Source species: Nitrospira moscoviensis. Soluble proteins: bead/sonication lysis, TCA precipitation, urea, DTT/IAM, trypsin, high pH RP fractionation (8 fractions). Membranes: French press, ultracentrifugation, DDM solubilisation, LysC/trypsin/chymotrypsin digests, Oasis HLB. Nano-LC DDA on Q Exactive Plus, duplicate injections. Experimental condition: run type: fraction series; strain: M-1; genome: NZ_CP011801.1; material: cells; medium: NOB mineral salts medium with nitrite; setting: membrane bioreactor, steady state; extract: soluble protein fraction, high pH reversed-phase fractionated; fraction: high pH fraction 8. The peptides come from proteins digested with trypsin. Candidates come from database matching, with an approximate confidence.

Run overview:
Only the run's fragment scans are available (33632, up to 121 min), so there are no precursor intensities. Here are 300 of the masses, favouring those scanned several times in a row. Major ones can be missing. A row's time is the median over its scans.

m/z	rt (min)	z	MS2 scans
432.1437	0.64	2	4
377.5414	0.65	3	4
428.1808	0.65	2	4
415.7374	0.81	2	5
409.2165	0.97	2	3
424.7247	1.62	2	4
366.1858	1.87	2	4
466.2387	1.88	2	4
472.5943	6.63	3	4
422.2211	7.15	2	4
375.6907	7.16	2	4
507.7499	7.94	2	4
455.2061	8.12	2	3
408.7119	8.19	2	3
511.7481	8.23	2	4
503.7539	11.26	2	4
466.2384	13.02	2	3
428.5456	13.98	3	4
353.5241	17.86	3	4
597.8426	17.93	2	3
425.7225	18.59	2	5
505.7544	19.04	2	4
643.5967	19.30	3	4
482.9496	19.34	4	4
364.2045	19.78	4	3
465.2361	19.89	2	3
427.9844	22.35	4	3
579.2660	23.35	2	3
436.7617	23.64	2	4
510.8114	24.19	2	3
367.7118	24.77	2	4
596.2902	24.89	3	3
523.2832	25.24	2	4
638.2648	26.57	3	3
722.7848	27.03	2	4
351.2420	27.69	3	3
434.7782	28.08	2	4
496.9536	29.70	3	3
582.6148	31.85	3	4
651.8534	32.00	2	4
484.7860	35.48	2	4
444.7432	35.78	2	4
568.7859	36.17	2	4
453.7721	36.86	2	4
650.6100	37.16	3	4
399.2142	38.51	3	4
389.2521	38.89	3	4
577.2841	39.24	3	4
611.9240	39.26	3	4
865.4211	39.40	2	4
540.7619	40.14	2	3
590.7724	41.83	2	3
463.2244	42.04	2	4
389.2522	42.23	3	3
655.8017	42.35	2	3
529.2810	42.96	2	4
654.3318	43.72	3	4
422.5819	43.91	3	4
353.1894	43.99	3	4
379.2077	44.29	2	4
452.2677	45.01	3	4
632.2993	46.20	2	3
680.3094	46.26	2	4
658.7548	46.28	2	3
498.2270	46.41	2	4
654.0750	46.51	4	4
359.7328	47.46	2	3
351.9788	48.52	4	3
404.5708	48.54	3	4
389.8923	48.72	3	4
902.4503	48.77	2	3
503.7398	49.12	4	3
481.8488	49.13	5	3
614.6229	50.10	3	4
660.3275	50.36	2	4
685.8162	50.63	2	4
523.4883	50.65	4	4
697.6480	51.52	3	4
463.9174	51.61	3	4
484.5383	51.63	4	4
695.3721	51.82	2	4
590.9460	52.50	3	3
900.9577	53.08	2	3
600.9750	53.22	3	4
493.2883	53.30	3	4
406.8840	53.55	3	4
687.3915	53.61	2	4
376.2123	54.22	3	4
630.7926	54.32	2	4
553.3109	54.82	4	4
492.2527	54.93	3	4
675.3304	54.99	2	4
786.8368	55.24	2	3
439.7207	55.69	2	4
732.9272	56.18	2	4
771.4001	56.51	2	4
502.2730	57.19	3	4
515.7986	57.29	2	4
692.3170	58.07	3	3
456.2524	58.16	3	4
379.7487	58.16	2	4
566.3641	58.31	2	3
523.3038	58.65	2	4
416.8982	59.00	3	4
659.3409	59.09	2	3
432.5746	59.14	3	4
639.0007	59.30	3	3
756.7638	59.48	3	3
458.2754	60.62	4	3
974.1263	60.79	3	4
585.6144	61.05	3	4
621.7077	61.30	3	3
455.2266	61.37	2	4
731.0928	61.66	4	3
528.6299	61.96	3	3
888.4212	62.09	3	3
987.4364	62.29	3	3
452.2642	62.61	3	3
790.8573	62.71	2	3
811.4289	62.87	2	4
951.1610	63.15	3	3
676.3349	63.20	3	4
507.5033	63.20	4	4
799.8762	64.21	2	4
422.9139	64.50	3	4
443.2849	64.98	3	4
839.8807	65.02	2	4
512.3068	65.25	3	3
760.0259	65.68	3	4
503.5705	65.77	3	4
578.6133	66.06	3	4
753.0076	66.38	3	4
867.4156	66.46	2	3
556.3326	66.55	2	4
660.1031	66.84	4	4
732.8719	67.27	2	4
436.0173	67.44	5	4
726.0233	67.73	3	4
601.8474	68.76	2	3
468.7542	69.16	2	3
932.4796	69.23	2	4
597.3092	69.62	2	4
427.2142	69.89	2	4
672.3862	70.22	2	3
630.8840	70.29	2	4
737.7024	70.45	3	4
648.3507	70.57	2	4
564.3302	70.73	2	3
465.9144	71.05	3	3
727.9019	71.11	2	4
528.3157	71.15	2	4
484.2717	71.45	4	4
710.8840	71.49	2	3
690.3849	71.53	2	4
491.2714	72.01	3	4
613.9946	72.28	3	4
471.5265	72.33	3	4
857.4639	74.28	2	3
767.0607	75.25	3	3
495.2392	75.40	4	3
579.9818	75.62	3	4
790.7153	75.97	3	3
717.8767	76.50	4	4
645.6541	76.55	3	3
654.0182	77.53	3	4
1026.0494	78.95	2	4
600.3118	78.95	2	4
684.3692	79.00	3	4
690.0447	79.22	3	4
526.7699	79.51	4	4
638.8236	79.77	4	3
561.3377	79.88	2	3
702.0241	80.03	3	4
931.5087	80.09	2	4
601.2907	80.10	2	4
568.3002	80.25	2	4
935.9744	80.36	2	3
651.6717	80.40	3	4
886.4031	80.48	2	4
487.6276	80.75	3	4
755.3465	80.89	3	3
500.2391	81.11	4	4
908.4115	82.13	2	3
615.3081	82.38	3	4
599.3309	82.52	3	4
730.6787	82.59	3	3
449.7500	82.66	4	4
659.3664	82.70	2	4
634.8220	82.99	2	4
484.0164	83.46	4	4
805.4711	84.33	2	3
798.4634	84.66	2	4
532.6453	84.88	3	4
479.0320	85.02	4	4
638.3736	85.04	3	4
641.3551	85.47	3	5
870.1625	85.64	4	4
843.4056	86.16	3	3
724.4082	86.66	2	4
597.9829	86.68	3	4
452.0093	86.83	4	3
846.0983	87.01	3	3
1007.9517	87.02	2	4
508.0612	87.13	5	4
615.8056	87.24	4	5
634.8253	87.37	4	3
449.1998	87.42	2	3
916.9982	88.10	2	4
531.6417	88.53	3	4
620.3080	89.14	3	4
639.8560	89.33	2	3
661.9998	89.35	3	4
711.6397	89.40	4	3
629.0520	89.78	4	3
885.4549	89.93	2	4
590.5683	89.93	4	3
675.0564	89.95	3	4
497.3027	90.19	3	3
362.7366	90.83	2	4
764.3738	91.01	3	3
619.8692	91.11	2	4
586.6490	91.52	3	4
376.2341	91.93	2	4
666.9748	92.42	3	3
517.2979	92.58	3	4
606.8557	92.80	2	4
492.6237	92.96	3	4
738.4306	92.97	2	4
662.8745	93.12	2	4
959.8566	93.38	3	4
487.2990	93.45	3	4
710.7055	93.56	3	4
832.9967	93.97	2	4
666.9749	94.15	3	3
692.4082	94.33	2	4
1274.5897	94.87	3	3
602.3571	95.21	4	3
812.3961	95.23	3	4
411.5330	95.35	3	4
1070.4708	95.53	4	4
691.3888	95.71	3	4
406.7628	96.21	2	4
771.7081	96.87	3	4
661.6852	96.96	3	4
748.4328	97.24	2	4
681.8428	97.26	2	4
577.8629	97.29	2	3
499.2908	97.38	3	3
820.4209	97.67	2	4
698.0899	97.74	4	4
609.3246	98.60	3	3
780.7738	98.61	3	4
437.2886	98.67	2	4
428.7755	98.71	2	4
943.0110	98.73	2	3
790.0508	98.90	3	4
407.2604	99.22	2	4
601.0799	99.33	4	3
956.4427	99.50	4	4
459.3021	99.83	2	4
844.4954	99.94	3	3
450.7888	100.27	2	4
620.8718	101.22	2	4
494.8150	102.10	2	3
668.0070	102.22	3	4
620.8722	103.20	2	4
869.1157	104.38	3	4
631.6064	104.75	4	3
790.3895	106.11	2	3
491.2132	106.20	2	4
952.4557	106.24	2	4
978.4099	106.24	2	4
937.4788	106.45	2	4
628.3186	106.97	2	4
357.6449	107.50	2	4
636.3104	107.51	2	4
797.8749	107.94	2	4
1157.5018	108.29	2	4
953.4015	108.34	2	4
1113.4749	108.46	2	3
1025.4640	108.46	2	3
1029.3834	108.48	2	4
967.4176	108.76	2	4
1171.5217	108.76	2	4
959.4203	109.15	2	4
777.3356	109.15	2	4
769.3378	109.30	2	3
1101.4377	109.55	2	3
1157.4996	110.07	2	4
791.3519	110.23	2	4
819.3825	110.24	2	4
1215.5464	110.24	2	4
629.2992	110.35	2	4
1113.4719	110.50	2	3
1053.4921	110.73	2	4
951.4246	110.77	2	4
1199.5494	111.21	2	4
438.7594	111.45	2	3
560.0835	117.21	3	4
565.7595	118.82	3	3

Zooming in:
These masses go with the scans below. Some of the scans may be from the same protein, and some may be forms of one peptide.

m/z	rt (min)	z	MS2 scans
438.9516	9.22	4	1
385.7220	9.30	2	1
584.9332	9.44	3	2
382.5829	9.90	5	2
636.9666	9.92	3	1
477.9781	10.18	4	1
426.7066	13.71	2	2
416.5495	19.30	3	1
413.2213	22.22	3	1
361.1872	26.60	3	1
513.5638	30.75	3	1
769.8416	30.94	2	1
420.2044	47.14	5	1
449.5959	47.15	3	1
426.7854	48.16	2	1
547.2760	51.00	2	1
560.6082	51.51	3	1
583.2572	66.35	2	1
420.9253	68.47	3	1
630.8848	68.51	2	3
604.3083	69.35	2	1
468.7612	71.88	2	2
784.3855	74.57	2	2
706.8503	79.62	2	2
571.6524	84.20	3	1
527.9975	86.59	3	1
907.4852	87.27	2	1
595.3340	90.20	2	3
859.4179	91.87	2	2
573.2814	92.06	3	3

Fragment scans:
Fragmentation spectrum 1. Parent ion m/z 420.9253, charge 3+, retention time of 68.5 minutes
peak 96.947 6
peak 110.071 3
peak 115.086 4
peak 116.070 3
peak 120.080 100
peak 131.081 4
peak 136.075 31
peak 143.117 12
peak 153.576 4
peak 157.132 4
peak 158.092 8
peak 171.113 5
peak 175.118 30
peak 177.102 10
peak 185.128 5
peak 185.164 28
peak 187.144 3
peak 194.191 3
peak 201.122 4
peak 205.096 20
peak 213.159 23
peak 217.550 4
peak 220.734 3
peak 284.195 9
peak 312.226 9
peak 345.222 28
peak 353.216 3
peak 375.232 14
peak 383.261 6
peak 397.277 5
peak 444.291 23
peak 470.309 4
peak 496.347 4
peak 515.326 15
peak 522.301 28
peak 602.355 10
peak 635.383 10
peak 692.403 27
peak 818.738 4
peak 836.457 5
Call: VLVIAYSAVGIR (confidence 99%)
From: Chlorite dismutase (cld2, A0A0K2GDB5)
Fragment assignments: {"immonium Y": 136.075, "internal AV-28": 143.117, "internal IA-28": 157.132, "y1-17": 158.092, "internal AV": 171.113, "y1": 175.118, "internal IA": 185.128, "a2": 185.164, "b2": 213.159, "internal VIA": 284.195, "b3": 312.226, "y3": 345.222, "internal LVIA": 397.277, "y4": 444.291, "b5": 496.347, "y5": 515.326, "y6": 602.355, "y8": 836.457}
Probably mixed in: FGLFSIR, 2+, precursor 420.24. Ions: b2 205.096, y3 375.232, y4 522.301, y5 635.383, y6 692.403

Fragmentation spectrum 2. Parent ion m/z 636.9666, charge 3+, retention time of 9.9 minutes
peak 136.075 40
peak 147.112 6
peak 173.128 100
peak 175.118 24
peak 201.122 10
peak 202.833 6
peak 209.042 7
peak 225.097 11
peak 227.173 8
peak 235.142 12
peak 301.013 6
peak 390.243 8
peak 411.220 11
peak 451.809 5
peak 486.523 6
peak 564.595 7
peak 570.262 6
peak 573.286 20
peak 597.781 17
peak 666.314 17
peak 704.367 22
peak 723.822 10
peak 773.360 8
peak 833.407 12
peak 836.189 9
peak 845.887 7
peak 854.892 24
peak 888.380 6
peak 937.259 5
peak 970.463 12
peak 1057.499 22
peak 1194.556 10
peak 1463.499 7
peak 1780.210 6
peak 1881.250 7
Call: SIYVDHHSHEGQESKR (confidence 99%)
From: Chlorite dismutase (cld2, A0A0K2GDB5)
Fragment assignments: {"immonium Y": 136.075, "a2": 173.128, "y1": 175.118, "b2": 201.122, "internal HS": 225.097, "y3": 390.243, "y14^3": 570.262, "y10^2": 597.781, "y11^2": 666.314, "y6": 704.367, "y12^2": 723.822, "y13^2": 773.360, "y7": 833.407, "y14-18^2": 845.887, "y14^2": 854.892, "y8": 970.463, "y9": 1057.499, "y10": 1194.556}

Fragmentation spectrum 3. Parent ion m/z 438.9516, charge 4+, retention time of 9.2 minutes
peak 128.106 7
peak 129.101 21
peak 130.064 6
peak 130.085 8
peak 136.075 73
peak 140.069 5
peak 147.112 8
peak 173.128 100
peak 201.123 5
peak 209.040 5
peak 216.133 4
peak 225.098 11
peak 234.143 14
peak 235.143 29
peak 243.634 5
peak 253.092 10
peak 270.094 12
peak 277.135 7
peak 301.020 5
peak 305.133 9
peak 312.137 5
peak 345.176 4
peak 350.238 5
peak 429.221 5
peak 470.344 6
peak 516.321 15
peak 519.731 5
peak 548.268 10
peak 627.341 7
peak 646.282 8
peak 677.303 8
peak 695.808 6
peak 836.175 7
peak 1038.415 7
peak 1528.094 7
Compared with scan 2, the neutral mass is about 156.10 Da lighter. Recurring here: that scan's b2. Moved by the same mass, divided by the ion's charge: that scan's y3 to 234.143 (y2 here), y6 to 548.268 (y5 here), y7 to 677.303 (y6 here), y10^2 to 519.731 (y9^2 here).
Call: SIYVDHHSHEGQESK (confidence 99%)
From: Chlorite dismutase (cld2, A0A0K2GDB5)
Fragment assignments: {"y1-18": 129.101, "y1-17": 130.085, "immonium Y": 136.075, "y1": 147.112, "a2": 173.128, "b2": 201.123, "y2-18": 216.133, "internal HS": 225.098, "y2": 234.143, "internal DH": 253.092, "y3-18": 345.176, "y9^2": 519.731, "y5": 548.268, "y6": 677.303, "b12^2": 695.808}

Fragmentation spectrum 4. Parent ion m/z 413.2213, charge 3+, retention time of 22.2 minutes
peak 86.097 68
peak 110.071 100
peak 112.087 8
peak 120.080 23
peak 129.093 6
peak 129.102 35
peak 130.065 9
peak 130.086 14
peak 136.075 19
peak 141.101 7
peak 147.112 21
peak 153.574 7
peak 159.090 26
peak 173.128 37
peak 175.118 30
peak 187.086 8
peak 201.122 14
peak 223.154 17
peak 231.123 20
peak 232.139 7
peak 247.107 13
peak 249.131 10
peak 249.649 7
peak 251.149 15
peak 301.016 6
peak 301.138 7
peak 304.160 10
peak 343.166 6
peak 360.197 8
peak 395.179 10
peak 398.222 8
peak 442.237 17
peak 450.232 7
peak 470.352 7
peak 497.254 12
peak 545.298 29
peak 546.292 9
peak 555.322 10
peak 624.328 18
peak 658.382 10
Call: RVGELWHQGR (confidence 99%)
From: Putative Regulatory protein, MerR family (NITMOv2_0130, A0A0K2G6L3)
Fragment assignments: {"immonium L/I": 86.097, "immonium H": 110.071, "immonium R-17": 112.087, "b2-17^2": 120.080, "immonium W": 159.090, "y1": 175.118, "y2": 232.139, "y4^2": 249.131, "y3-17": 343.166, "y3": 360.197, "b4": 442.237, "y4": 497.254, "b5": 555.322}

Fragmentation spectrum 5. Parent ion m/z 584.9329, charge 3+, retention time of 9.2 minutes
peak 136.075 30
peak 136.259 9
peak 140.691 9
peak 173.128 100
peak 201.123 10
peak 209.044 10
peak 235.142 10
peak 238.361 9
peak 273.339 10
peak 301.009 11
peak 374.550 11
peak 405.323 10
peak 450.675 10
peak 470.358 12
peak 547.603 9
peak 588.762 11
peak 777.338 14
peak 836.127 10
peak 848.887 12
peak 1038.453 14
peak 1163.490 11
Call: SIYVDHHSHEGQESK (confidence 60%)
From: Chlorite dismutase (cld2, A0A0K2GDB5), if the peptide is right
Fragment assignments: {"immonium Y": 136.075, "a2": 173.128, "b2": 201.123, "y9": 1038.453}

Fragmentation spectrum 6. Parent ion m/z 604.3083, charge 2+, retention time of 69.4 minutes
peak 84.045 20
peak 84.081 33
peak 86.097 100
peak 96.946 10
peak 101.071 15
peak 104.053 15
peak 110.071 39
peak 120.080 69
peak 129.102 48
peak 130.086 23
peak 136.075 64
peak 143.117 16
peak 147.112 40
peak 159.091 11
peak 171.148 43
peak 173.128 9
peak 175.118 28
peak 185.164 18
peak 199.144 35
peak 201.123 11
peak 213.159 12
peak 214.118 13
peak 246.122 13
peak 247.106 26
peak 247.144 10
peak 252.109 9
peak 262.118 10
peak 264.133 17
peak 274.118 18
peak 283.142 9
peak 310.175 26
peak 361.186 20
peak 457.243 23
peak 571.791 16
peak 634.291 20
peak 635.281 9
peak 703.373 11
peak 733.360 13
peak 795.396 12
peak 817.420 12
Call: QYVNFVFYK (confidence 99%)
From: Chlorite dismutase (cld2, A0A0K2GDB5)
Fragment assignments: {"immonium Q-17": 84.045, "immonium K-17": 84.081, "a1": 101.071, "immonium F": 120.080, "y1-18": 129.102, "y1-17": 130.086, "immonium Y": 136.075, "y1": 147.112, "a2": 264.133, "b2-18": 274.118, "y2": 310.175, "internal VNF": 361.186, "y3": 457.243, "b5-18": 634.291, "b5-17": 635.281, "y5": 703.373, "b6-18": 733.360, "y6": 817.420}

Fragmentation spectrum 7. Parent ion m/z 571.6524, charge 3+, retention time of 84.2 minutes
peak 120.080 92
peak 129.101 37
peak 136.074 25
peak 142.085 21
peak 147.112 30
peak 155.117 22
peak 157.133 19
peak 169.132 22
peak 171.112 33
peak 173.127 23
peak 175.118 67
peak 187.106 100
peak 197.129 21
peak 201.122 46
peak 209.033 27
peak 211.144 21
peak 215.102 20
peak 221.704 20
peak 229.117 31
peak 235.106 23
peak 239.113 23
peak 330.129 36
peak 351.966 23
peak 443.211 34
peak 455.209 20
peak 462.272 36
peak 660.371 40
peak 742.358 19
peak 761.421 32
Call: DVDLIVTPVTPTPAFK (confidence 90%)
From: Glutamyl-tRNA(Gln) amidotransferase subunit A (gatA, A0A0K2GG32)
Fragment assignments: {"immonium F": 120.080, "y1-18": 129.101, "y1": 147.112, "internal PV-28": 169.132, "internal VT-28": 173.127, "a2": 187.106, "internal PV": 197.129, "internal VT": 201.122, "b2": 215.102, "internal DL": 229.117, "b3": 330.129, "b4": 443.211, "y4": 462.272, "y6": 660.371, "y7": 761.421}

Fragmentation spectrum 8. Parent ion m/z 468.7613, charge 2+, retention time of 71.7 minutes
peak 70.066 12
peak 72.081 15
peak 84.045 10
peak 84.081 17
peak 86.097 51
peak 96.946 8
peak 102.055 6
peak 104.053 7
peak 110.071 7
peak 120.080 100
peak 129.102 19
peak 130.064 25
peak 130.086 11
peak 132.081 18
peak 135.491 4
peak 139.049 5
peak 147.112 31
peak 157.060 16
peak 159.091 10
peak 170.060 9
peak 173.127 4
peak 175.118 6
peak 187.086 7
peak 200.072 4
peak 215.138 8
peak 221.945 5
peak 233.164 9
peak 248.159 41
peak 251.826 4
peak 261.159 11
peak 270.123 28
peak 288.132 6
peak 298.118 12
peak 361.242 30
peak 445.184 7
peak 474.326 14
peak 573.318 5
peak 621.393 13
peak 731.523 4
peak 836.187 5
Call: EWFLLTK (confidence 99%)
From: Chlorite dismutase (cld2, A0A0K2GDB5)
Fragment assignments: {"immonium E-18": 84.045, "immonium K-17": 84.081, "immonium L/I": 86.097, "a1": 102.055, "immonium F": 120.080, "y1-18": 129.102, "y1-17": 130.086, "y1": 147.112, "immonium W": 159.091, "internal LT": 215.138, "internal FL-28": 233.164, "y2": 248.159, "internal FL": 261.159, "a2": 288.132, "b2-18": 298.118, "y3": 361.242, "b3-18": 445.184, "y4": 474.326, "y5": 621.393}

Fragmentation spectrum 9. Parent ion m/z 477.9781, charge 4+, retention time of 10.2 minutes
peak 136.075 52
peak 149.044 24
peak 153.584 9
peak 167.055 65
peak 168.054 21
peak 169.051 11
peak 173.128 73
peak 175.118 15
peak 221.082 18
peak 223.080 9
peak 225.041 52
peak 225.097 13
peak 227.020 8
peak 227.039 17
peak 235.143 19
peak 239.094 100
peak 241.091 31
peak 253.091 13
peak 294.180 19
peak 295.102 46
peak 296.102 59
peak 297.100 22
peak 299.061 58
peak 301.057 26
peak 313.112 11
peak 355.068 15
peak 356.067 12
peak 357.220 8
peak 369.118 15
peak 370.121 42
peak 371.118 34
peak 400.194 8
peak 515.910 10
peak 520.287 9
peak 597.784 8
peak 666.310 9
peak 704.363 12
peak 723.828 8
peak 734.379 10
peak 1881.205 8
The same neutral mass as scan 2, in a different charge state and at about the same time. Shared peaks include scan 2's y1, y6, y10^2, y11^2 and y12^2.
Call: SIYVDHHSHEGQESKR (confidence 90%)
From: Chlorite dismutase (cld2, A0A0K2GDB5)
Fragment assignments: {"immonium Y": 136.075, "a2": 173.128, "y1": 175.118, "y13^3": 515.910, "y10^2": 597.784, "y11^2": 666.310, "y6": 704.363, "y12^2": 723.828}

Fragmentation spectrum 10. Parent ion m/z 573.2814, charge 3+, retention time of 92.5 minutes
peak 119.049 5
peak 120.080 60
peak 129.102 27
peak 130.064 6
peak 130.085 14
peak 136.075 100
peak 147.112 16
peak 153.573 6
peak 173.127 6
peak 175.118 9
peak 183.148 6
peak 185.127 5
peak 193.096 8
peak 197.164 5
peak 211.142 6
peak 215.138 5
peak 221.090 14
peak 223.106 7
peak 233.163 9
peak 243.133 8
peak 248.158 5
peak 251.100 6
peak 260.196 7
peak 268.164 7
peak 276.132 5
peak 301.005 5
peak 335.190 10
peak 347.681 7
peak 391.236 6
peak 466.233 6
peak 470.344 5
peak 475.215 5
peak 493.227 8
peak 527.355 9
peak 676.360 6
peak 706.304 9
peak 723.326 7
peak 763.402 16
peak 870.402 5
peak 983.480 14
Call: ISYELELFQEMSTK (confidence 99%)
From: Chlorite dismutase (cld2, A0A0K2GDB5)
Fragment assignments: {"immonium F": 120.080, "y1-18": 129.102, "y1-17": 130.085, "immonium Y": 136.075, "y1": 147.112, "a2": 173.127, "internal EL-28": 215.138, "internal SY-28": 223.106, "internal EL": 243.133, "y2": 248.158, "internal SY": 251.100, "internal FQ": 276.132, "y3": 335.190, "y4": 466.233, "b4-18": 475.215, "b4": 493.227, "y6-17": 706.304, "y6": 723.326, "y7": 870.402, "y8": 983.480}

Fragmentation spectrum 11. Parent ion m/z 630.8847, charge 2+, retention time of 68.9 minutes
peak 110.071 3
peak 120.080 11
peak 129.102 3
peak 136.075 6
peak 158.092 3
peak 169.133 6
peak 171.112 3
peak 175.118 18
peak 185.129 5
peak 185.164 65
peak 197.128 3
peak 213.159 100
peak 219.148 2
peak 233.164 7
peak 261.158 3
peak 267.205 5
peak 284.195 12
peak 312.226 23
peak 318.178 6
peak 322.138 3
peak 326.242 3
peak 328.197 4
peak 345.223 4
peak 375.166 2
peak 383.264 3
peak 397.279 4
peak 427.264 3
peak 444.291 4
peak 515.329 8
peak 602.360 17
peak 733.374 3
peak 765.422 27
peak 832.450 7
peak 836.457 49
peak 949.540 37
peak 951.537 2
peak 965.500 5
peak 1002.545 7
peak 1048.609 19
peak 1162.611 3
Same neutral mass as scan 1, in a different charge state and at about the same time. Recurring here: scan 1's b2, b3, y1, y3, y4, y5, y6 and y8.
Call: VLVIAYSAVGIR (confidence 99%)
From: Chlorite dismutase (cld2, A0A0K2GDB5)
Fragment assignments: {"immonium Y": 136.075, "y1-17": 158.092, "internal AV": 171.112, "y1": 175.118, "internal IA": 185.129, "a2": 185.164, "b2": 213.159, "internal VIA": 284.195, "b3": 312.226, "internal AYS": 322.138, "internal LVI": 326.242, "y3-17": 328.197, "y3": 345.223, "internal LVIA": 397.279, "y4-17": 427.264, "y4": 444.291, "y5": 515.329, "y6": 602.360, "y7": 765.422, "y8": 836.457, "y9": 949.540, "y10": 1048.609}

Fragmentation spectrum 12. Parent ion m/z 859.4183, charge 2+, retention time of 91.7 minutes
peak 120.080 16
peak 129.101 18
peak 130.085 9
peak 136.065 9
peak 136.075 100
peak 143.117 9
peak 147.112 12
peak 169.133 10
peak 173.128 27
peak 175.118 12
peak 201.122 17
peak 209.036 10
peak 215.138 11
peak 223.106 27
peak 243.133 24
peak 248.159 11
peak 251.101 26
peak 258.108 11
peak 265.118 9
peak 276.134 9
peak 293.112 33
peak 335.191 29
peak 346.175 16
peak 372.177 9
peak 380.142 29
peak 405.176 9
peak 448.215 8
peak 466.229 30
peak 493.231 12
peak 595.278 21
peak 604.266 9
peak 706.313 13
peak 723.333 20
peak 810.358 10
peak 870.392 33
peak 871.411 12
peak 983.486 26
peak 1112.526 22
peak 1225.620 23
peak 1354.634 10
The same neutral mass as scan 10, at another charge. Recurring here: scan 10's b4, y1, y2, y3, y4, y6, y7 and y8.
Call: ISYELELFQEMSTK (confidence 99%)
From: Chlorite dismutase (cld2, A0A0K2GDB5)
Fragment assignments: {"immonium F": 120.080, "y1-18": 129.101, "y1-17": 130.085, "immonium Y": 136.075, "y1": 147.112, "a2": 173.128, "b2": 201.122, "internal EL-28": 215.138, "internal SY-28": 223.106, "internal EL": 243.133, "y2": 248.159, "internal SY": 251.101, "internal QE": 258.108, "internal YE-28": 265.118, "internal FQ": 276.134, "internal YE": 293.112, "y3": 335.191, "b3-18": 346.175, "internal ELE": 372.177, "internal SYE": 380.142, "internal FQE": 405.176, "y4-18": 448.215, "y4": 466.229, "b4": 493.231, "y5": 595.278, "y6-17": 706.313, "y6": 723.333, "y7": 870.392, "y8": 983.486, "y9": 1112.526, "y10": 1225.620, "y11": 1354.634}

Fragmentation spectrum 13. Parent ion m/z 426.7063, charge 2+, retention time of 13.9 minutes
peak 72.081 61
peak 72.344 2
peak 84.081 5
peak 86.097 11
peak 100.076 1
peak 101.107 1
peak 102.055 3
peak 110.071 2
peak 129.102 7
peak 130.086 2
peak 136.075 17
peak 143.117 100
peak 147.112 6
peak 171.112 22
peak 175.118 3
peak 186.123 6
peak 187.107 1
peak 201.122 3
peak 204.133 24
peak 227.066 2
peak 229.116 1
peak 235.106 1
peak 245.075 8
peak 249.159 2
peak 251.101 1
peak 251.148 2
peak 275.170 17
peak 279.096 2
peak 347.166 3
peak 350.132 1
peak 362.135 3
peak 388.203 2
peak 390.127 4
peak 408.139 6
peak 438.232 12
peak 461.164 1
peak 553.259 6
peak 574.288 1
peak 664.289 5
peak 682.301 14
Call: AVEDYAGK (confidence 99%)
From: Chlorite dismutase (cld2, A0A0K2GDB5)
Fragment assignments: {"immonium V": 72.081, "immonium K-17": 84.081, "immonium K": 101.107, "immonium E": 102.055, "y1-18": 129.102, "y1-17": 130.086, "immonium Y": 136.075, "a2": 143.117, "y1": 147.112, "b2": 171.112, "y2-18": 186.123, "y2-17": 187.107, "internal VE-28": 201.122, "y2": 204.133, "internal ED-18": 227.066, "internal VE": 229.116, "internal YA": 235.106, "internal ED": 245.075, "internal DY-28": 251.101, "y3": 275.170, "internal DY": 279.096, "internal DYA": 350.132, "internal EDY-18": 390.127, "internal EDY": 408.139, "y4": 438.232, "y5": 553.259, "y6-18": 664.289, "y6": 682.301}

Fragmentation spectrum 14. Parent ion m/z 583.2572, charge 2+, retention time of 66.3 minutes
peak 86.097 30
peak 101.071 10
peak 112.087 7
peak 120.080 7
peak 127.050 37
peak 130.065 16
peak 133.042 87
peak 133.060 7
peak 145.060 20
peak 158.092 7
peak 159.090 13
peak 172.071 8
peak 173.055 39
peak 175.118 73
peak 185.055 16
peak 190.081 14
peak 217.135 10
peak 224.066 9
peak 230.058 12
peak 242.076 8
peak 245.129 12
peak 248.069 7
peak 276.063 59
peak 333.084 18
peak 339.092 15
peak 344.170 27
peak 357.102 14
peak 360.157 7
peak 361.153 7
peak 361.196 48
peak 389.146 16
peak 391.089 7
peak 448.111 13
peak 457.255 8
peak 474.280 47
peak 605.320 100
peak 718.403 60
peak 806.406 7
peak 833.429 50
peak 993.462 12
Call: GDC[Carbamidomethyl]DIMLWR (confidence 99%)
From: Chlorite dismutase (cld2, A0A0K2GDB5)
Fragment assignments: {"immonium L/I": 86.097, "immonium R-17": 112.087, "immonium C(cam)": 133.042, "a2": 145.060, "y1-17": 158.092, "immonium W": 159.090, "b2": 173.055, "y1": 175.118, "internal IM-28": 217.135, "internal IM": 245.129, "internal DC[Carbamidomethyl]-28": 248.069, "internal DC[Carbamidomethyl]": 276.063, "b3": 333.084, "y2-17": 344.170, "internal DIM": 360.157, "y2": 361.196, "internal C[Carbamidomethyl]DI": 389.146, "internal DC[Carbamidomethyl]D": 391.089, "b4": 448.111, "y3-17": 457.255, "y3": 474.280, "y4": 605.320, "y5": 718.403, "y6": 833.429, "y7": 993.462}

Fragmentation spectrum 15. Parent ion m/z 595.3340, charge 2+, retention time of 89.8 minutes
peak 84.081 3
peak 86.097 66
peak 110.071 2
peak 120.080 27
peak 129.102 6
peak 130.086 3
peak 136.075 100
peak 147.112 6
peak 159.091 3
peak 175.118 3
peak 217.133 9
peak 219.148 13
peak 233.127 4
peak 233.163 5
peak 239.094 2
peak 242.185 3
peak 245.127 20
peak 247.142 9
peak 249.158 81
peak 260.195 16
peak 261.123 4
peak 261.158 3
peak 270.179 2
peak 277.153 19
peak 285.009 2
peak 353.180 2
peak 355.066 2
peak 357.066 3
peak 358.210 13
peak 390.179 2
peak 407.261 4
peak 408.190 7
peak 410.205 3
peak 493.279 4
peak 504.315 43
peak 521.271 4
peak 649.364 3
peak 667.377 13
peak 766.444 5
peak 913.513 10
Call: YIFVYPFLK (confidence 99%)
From: Chlorite dismutase (cld2, A0A0K2GDB5)
Fragment assignments: {"immonium K-17": 84.081, "immonium L/I": 86.097, "immonium F": 120.080, "y1-18": 129.102, "y1-17": 130.086, "immonium Y": 136.075, "y1": 147.112, "internal PF-28": 217.133, "internal FV-28": 219.148, "internal YP-28": 233.127, "internal IF-28": 233.163, "y2-18": 242.185, "internal PF": 245.127, "internal FV": 247.142, "a2": 249.158, "y2": 260.195, "internal YP": 261.123, "internal IF": 261.158, "b2": 277.153, "internal PFL": 358.210, "y3": 407.261, "internal YPF": 408.190, "internal FVY": 410.205, "y4": 504.315, "internal YPFL": 521.271, "y5": 667.377, "y6": 766.444, "y7": 913.513}

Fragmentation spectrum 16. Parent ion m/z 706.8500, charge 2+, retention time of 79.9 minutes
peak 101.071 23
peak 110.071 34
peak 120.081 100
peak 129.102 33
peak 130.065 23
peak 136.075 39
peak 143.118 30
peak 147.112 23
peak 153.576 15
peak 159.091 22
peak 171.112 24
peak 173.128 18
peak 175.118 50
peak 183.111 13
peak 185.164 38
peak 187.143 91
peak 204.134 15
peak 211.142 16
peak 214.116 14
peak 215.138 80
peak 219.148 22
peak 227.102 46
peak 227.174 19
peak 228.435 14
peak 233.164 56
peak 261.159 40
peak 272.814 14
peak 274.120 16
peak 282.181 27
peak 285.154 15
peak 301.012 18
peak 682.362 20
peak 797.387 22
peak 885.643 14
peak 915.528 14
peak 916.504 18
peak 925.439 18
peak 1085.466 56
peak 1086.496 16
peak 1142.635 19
Call: TLIC[Carbamidomethyl]QDFAAAFR (confidence 99%)
From: Glutamyl-tRNA(Gln) amidotransferase subunit A (gatA, A0A0K2GG32)
Fragment assignments: {"immonium Q": 101.071, "immonium F": 120.081, "y1": 175.118, "a2": 187.143, "internal AAA": 214.116, "b2": 215.138, "y6": 682.362, "y7": 797.387, "y8": 925.439, "y9": 1085.466}

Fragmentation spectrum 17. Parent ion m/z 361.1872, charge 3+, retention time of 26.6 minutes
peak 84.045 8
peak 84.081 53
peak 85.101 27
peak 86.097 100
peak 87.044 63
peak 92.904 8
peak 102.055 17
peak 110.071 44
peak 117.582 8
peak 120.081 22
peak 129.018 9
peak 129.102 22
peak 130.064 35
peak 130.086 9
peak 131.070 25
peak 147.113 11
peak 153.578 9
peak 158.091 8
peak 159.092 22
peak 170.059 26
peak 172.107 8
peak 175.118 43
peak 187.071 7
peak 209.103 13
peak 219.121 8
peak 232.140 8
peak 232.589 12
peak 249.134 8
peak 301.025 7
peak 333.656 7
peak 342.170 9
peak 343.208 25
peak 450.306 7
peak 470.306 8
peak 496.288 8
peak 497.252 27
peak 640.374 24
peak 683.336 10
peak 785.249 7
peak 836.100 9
Relative to scan 4, the neutral mass is about 156.10 Da lighter. Shared peaks include that scan's y1, y2, y4 and y4^2.
Call: VGELWHQGR (confidence 95%)
From: Putative Regulatory protein, MerR family (NITMOv2_0130, A0A0K2G6L3)
Fragment assignments: {"immonium E-18": 84.045, "immonium L/I": 86.097, "immonium E": 102.055, "immonium H": 110.071, "a2": 129.102, "y1-17": 158.091, "immonium W": 159.092, "y1": 175.118, "y2": 232.140, "y4^2": 249.134, "y5-17^2": 333.656, "y5^2": 342.170, "y4": 497.252, "y5": 683.336}

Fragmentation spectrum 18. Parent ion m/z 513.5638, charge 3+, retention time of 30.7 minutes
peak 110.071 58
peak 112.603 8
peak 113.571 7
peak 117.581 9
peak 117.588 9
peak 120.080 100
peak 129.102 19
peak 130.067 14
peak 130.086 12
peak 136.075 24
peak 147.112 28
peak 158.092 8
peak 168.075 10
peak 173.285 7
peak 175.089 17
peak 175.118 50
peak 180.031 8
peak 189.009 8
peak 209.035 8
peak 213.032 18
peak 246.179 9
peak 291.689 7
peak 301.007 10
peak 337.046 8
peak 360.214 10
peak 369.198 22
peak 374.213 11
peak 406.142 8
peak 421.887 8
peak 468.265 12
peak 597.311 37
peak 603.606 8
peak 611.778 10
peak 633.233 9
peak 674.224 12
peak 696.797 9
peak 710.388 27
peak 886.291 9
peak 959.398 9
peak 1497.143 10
Call: QGMMDEHIEVGHR (confidence 99%)
From: Chlorite dismutase (cld2, A0A0K2GDB5)
Fragment assignments: {"immonium H": 110.071, "a2": 158.092, "b2-18": 168.075, "y1": 175.118, "y3": 369.198, "b7-18^2": 406.142, "y4": 468.265, "y5": 597.311, "y10^2": 611.778, "b6-18": 674.224, "y6": 710.388}

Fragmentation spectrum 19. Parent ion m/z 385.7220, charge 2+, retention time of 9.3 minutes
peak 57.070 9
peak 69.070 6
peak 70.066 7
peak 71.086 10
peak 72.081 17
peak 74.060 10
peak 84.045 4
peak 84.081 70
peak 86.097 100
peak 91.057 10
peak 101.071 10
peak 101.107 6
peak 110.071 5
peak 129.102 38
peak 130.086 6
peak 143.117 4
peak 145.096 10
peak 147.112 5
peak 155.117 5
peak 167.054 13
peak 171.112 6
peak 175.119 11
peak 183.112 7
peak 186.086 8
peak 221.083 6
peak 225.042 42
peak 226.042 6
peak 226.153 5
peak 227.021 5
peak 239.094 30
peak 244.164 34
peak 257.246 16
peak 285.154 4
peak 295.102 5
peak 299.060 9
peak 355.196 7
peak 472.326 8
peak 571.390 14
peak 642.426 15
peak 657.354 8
Call: IGQVEPK (confidence 99%)
From: Glutamyl-tRNA(Gln) amidotransferase subunit A (gatA, A0A0K2GG32)
Fragment assignments: {"immonium P": 70.066, "immonium V": 72.081, "immonium E-18": 84.045, "immonium K-17": 84.081, "immonium L/I": 86.097, "immonium Q": 101.071, "immonium K": 101.107, "y1-18": 129.102, "y1-17": 130.086, "a2": 143.117, "y1": 147.112, "b2": 171.112, "y2-18": 226.153, "y2": 244.164, "internal GQV": 285.154, "y3-18": 355.196, "y6": 657.354}

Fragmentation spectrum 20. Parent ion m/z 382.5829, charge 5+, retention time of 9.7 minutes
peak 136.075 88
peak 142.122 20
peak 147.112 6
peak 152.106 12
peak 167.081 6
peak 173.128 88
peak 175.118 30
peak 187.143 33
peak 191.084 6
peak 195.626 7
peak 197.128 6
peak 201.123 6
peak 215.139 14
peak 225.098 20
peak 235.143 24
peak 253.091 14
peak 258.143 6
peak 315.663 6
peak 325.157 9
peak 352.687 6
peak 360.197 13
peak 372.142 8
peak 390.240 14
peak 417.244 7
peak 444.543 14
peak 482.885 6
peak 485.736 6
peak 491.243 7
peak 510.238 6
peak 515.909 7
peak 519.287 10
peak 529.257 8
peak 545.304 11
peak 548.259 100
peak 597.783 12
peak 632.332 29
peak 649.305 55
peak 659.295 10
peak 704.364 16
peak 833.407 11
The same neutral mass as scan 2, at another charge and at about the same time. Recurring here: scan 2's b2, y1, y3, y6, y7 and y10^2.
Call: SIYVDHHSHEGQESKR (confidence 99%)
From: Chlorite dismutase (cld2, A0A0K2GDB5)
Fragment assignments: {"immonium Y": 136.075, "a2": 173.128, "y1": 175.118, "y3^2": 195.626, "b2": 201.123, "internal HS": 225.098, "internal DH": 253.091, "y5-17^2": 315.663, "y6^2": 352.687, "y3": 390.240, "y11^3": 444.543, "y12^3": 482.885, "y8^2": 485.736, "y13^3": 515.909, "y4": 519.287, "y9^2": 529.257, "y10^2": 597.783, "y6": 704.364, "y7": 833.407}

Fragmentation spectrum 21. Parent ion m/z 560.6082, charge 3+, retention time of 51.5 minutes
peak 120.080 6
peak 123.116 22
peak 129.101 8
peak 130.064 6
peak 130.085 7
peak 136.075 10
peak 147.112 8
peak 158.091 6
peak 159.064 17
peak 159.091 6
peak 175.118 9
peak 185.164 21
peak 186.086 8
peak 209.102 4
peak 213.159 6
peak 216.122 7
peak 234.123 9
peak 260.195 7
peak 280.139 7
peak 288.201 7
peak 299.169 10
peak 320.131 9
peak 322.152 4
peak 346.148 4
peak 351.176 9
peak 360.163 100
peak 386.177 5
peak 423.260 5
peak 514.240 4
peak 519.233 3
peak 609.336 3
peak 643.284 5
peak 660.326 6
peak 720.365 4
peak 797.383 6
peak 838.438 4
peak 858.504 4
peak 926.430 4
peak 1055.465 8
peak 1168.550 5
Call: AAHAYEQATQWYLK (confidence 99%)
From: Glutamyl-tRNA(Gln) amidotransferase subunit A (gatA, A0A0K2GG32)
Fragment assignments: {"y1-18": 129.101, "y1-17": 130.085, "immonium Y": 136.075, "y1": 147.112, "immonium W": 159.091, "y2": 260.195, "b3": 280.139, "b4": 351.176, "b7^2": 386.177, "y3": 423.260, "b5": 514.240, "y4": 609.336, "b6": 643.284, "y5-17": 720.365, "y6": 838.438}

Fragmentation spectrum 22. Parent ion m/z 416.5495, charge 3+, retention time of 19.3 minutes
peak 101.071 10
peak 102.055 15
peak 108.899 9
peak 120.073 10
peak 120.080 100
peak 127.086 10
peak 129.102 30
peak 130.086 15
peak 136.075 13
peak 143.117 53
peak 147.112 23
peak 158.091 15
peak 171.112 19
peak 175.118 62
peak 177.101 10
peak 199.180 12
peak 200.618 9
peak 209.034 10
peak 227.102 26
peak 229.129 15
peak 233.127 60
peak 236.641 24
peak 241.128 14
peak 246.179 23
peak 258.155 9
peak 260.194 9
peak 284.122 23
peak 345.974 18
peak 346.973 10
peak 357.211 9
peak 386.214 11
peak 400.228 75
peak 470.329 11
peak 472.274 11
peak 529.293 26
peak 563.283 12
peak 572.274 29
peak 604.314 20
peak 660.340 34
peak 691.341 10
Call: TRQEGFGPEVK (confidence 99%)
From: Glutamyl-tRNA(Gln) amidotransferase subunit A (gatA, A0A0K2GG32)
Fragment assignments: {"immonium Q": 101.071, "immonium E": 102.055, "immonium F": 120.080, "y1-18": 129.102, "y1-17": 130.086, "y1": 147.112, "y4^2": 236.641, "b2-17": 241.128, "y2": 246.179, "b2": 258.155, "internal GPE": 284.122, "y3-18": 357.211, "b3": 386.214, "y4": 472.274, "y5": 529.293, "b5": 572.274}

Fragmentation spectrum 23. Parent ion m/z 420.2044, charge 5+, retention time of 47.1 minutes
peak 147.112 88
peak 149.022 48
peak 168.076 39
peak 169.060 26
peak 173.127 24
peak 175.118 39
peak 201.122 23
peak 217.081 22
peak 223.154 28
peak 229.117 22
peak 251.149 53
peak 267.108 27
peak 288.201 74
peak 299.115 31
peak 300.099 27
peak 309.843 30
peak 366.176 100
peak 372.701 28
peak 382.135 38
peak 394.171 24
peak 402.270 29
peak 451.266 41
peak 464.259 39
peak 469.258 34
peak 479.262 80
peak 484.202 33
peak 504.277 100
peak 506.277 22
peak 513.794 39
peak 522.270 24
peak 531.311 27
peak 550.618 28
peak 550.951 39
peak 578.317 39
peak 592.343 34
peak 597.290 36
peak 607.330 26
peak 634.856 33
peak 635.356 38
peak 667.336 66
Call: QGMMDEHIEVGHRFPSVK (confidence 90%)
From: Chlorite dismutase (cld2, A0A0K2GDB5)
Fragment assignments: {"y1": 147.112, "b2-18": 168.076, "b2-17": 169.060, "b3-18": 299.115, "b3-17": 300.099, "y8^3": 309.843, "internal DEH": 382.135, "y8^2": 464.259, "y12^3": 469.258, "internal HIEV": 479.262, "y9^2": 513.794, "y14^3": 550.618, "y14^3+i": 550.951, "y10^2": 578.317, "y11^2": 634.856, "y11^2+i": 635.356}

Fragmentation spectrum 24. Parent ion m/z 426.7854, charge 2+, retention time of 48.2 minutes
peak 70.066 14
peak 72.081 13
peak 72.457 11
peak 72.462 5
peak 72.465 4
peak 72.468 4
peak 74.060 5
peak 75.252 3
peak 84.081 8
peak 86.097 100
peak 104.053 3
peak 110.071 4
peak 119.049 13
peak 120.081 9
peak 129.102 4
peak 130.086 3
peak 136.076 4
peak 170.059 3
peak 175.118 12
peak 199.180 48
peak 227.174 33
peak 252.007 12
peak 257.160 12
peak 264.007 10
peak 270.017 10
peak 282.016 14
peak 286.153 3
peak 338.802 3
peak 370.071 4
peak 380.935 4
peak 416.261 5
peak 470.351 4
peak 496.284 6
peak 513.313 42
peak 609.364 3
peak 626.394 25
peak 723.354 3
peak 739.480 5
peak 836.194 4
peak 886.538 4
Call: ILLPLQR (confidence 99%)
From: Putative Regulatory protein, MerR family (NITMOv2_0130, A0A0K2G6L3)
Fragment assignments: {"immonium P": 70.066, "immonium L/I": 86.097, "y1": 175.118, "a2": 199.180, "b2": 227.174, "y4^2": 257.160, "y2-17": 286.153, "y3": 416.261, "y4-17": 496.284, "y4": 513.313, "y5-17": 609.364, "y5": 626.394, "y6": 739.480}

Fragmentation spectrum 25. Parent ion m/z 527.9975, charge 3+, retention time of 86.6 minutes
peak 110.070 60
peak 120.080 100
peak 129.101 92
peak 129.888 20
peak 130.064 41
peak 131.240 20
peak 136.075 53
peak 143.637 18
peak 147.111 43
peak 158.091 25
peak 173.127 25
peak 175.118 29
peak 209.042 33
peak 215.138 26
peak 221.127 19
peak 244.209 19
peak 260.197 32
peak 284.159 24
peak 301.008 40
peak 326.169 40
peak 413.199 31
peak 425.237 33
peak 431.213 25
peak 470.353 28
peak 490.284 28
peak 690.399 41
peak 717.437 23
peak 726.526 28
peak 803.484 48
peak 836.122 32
Call: IKPDLVLLSLTEIK (confidence 90%)
From: Putative Regulatory protein, MerR family (NITMOv2_0130, A0A0K2G6L3)
Fragment assignments: {"y1-18": 129.101, "y1": 147.111, "y2": 260.197, "y4": 490.284, "y6": 690.399, "y7": 803.484}

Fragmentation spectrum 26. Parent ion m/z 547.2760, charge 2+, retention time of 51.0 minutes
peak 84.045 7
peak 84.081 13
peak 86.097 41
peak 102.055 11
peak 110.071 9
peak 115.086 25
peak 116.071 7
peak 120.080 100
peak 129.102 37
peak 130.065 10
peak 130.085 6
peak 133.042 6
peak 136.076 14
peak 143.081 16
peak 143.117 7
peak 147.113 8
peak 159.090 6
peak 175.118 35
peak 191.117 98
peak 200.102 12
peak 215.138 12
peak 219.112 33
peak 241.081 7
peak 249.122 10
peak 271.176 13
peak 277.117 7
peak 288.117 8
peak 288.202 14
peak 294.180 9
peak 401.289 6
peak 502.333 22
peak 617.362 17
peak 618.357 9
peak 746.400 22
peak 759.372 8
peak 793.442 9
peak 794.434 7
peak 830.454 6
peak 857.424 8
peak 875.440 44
Call: AFEEDTLLR (confidence 99%)
From: Glutamyl-tRNA(Gln) amidotransferase subunit A (gatA, A0A0K2GG32)
Fragment assignments: {"immonium E-18": 84.045, "immonium L/I": 86.097, "immonium E": 102.055, "immonium F": 120.080, "y1": 175.118, "a2": 191.117, "internal TL": 215.138, "b2": 219.112, "internal FE-28": 249.122, "y2-17": 271.176, "internal FE": 277.117, "y2": 288.202, "y3": 401.289, "y4": 502.333, "y5": 617.362, "y6": 746.400, "y7-18": 857.424, "y7": 875.440}

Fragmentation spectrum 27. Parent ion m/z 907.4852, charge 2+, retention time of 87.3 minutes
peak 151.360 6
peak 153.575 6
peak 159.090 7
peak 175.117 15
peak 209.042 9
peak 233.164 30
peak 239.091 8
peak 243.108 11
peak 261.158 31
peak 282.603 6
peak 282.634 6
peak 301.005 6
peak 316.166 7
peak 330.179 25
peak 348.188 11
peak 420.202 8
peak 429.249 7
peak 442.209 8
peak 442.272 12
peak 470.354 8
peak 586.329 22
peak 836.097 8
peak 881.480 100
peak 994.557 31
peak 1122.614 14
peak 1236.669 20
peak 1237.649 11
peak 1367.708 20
Call: LFSVMNQLPVNELGPR (confidence 99%)
From: Putative Regulatory protein, MerR family (NITMOv2_0130, A0A0K2G6L3)
Fragment assignments: {"y1": 175.117, "a2": 233.164, "internal NQ": 243.108, "b2": 261.158, "b3-18": 330.179, "b3": 348.188, "b4-18": 429.249, "y4": 442.272, "y8": 881.480, "y9": 994.557, "y10": 1122.614, "y11": 1236.669, "y12": 1367.708}

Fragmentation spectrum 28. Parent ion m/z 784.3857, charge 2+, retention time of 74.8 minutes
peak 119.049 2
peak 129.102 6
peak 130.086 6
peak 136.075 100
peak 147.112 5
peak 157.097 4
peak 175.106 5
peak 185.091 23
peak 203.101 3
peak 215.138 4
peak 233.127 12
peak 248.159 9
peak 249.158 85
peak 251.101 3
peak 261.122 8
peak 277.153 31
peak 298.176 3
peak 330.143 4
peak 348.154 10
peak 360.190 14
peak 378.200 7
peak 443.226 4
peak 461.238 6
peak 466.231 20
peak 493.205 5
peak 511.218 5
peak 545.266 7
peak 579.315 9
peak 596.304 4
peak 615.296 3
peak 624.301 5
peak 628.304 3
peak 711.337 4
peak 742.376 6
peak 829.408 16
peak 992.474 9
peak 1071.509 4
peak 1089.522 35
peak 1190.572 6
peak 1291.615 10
Call: YLTTPYSYLSMTK (confidence 99%)
From: Chlorite dismutase (cld2, A0A0K2GDB5)
Fragment assignments: {"y1-18": 129.102, "y1-17": 130.086, "immonium Y": 136.075, "y1": 147.112, "internal TT-28": 175.106, "internal TT-18": 185.091, "internal TT": 203.101, "internal LT": 215.138, "internal PY-28": 233.127, "y2": 248.159, "a2": 249.158, "internal YS": 251.101, "internal PY": 261.122, "b2": 277.153, "internal PYS-18": 330.143, "internal PYS": 348.154, "b3-18": 360.190, "b3": 378.200, "b4-18": 461.238, "y4": 466.231, "internal PYSY": 511.218, "y9^2": 545.266, "y5": 579.315, "internal PYSYL": 624.301, "y6": 742.376, "y7": 829.408, "y8": 992.474, "y9-18": 1071.509, "y9": 1089.522, "y10": 1190.572, "y11": 1291.615}

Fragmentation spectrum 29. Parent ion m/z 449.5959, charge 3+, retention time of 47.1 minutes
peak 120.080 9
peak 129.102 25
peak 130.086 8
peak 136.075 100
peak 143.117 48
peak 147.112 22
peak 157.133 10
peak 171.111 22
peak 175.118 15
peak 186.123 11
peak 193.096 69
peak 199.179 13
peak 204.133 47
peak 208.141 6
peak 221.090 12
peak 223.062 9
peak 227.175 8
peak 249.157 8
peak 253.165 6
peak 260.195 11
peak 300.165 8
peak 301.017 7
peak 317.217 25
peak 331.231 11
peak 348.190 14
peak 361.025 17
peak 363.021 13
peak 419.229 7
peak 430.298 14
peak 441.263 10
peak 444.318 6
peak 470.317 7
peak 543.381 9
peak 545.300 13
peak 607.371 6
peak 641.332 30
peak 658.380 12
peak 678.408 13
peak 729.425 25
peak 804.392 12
Call: LRQQDYLLLGK (confidence 99%)
From: Glutamyl-tRNA(Gln) amidotransferase subunit A (gatA, A0A0K2GG32)
Fragment assignments: {"y1-18": 129.102, "y1-17": 130.086, "immonium Y": 136.075, "y1": 147.112, "y2-18": 186.123, "y2": 204.133, "b2-17": 253.165, "y3": 317.217, "y4": 430.298, "y5": 543.381, "b5": 641.332, "b6": 804.392}

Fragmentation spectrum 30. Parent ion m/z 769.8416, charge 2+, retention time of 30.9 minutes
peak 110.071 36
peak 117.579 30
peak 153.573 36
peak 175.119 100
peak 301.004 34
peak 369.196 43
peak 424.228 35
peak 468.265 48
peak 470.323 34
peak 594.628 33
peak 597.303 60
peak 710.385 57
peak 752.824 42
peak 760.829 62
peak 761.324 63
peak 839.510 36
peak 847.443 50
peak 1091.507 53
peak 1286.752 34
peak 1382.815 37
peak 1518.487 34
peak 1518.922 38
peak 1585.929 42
Same neutral mass as scan 18, at another charge and at about the same time. Shared peaks include scan 18's y1, y3, y4, y5 and y6.
Call: QGMMDEHIEVGHR (confidence 99%)
From: Chlorite dismutase (cld2, A0A0K2GDB5)
Fragment assignments: {"immonium H": 110.071, "y1": 175.119, "y3": 369.196, "y7^2": 424.228, "y4": 468.265, "y5": 597.303, "y6": 710.385, "prec-18^2": 760.829, "prec-17^2": 761.324, "y7": 847.443, "y9": 1091.507}

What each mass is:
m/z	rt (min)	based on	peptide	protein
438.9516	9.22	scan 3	SIYVDHHSHEGQESK	cld2
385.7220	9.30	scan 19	IGQVEPK	gatA
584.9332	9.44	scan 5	SIYVDHHSHEGQESK (uncertain)	cld2, if the peptide is right
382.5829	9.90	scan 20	SIYVDHHSHEGQESKR	cld2
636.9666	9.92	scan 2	SIYVDHHSHEGQESKR	cld2
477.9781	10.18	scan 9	SIYVDHHSHEGQESKR	cld2
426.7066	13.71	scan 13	AVEDYAGK	cld2
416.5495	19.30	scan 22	TRQEGFGPEVK	gatA
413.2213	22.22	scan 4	RVGELWHQGR	Putative Regulatory protein, MerR family (A0A0K2G6L3)
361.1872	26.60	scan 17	VGELWHQGR	Putative Regulatory protein, MerR family (A0A0K2G6L3)
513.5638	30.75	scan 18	QGMMDEHIEVGHR	cld2
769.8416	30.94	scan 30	QGMMDEHIEVGHR	cld2
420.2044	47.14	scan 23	QGMMDEHIEVGHRFPSVK	cld2
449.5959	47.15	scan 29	LRQQDYLLLGK	gatA
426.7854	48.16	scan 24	ILLPLQR	Putative Regulatory protein, MerR family (A0A0K2G6L3)
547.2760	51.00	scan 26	AFEEDTLLR	gatA
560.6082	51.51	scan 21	AAHAYEQATQWYLK	gatA
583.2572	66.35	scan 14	GDC[Carbamidomethyl]DIMLWR	cld2
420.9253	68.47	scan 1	VLVIAYSAVGIR	cld2
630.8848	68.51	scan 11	VLVIAYSAVGIR	cld2
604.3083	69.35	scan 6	QYVNFVFYK	cld2
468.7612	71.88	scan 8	EWFLLTK	cld2
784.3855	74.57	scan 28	YLTTPYSYLSMTK	cld2
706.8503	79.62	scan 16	TLIC[Carbamidomethyl]QDFAAAFR	gatA
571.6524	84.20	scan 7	DVDLIVTPVTPTPAFK	gatA
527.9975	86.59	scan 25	IKPDLVLLSLTEIK	Putative Regulatory protein, MerR family (A0A0K2G6L3)
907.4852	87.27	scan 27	LFSVMNQLPVNELGPR	Putative Regulatory protein, MerR family (A0A0K2G6L3)
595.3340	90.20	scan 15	YIFVYPFLK	cld2
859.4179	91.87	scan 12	ISYELELFQEMSTK	cld2
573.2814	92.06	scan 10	ISYELELFQEMSTK	cld2

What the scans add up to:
- Scans 1, 2, 3, 6, 8, 9, 10, 11, 12, 13, 14, 15, 18, 20, 23, 28 and 30: 12 peptides of Chlorite dismutase (cld2, A0A0K2GDB5). These scans cover residues 16-24, 47-89, 98-110, 112-127, 137-145, 148-154 and 158-175 of its 240 residues. Scan 5 may belong here too.
- Scans 4, 17, 24, 25 and 27: 5 peptides of Putative Regulatory protein, MerR family (NITMOv2_0130, A0A0K2G6L3). These scans cover residues 131-147, 164-179 and 227-240 of its 306 residues.
- Scans 7, 16, 19, 21, 22, 26 and 29: 7 peptides of Glutamyl-tRNA(Gln) amidotransferase subunit A (gatA, A0A0K2GG32). These scans cover residues 33-39, 111-121, 347-357, 384-411 and 461-483 of its 488 residues.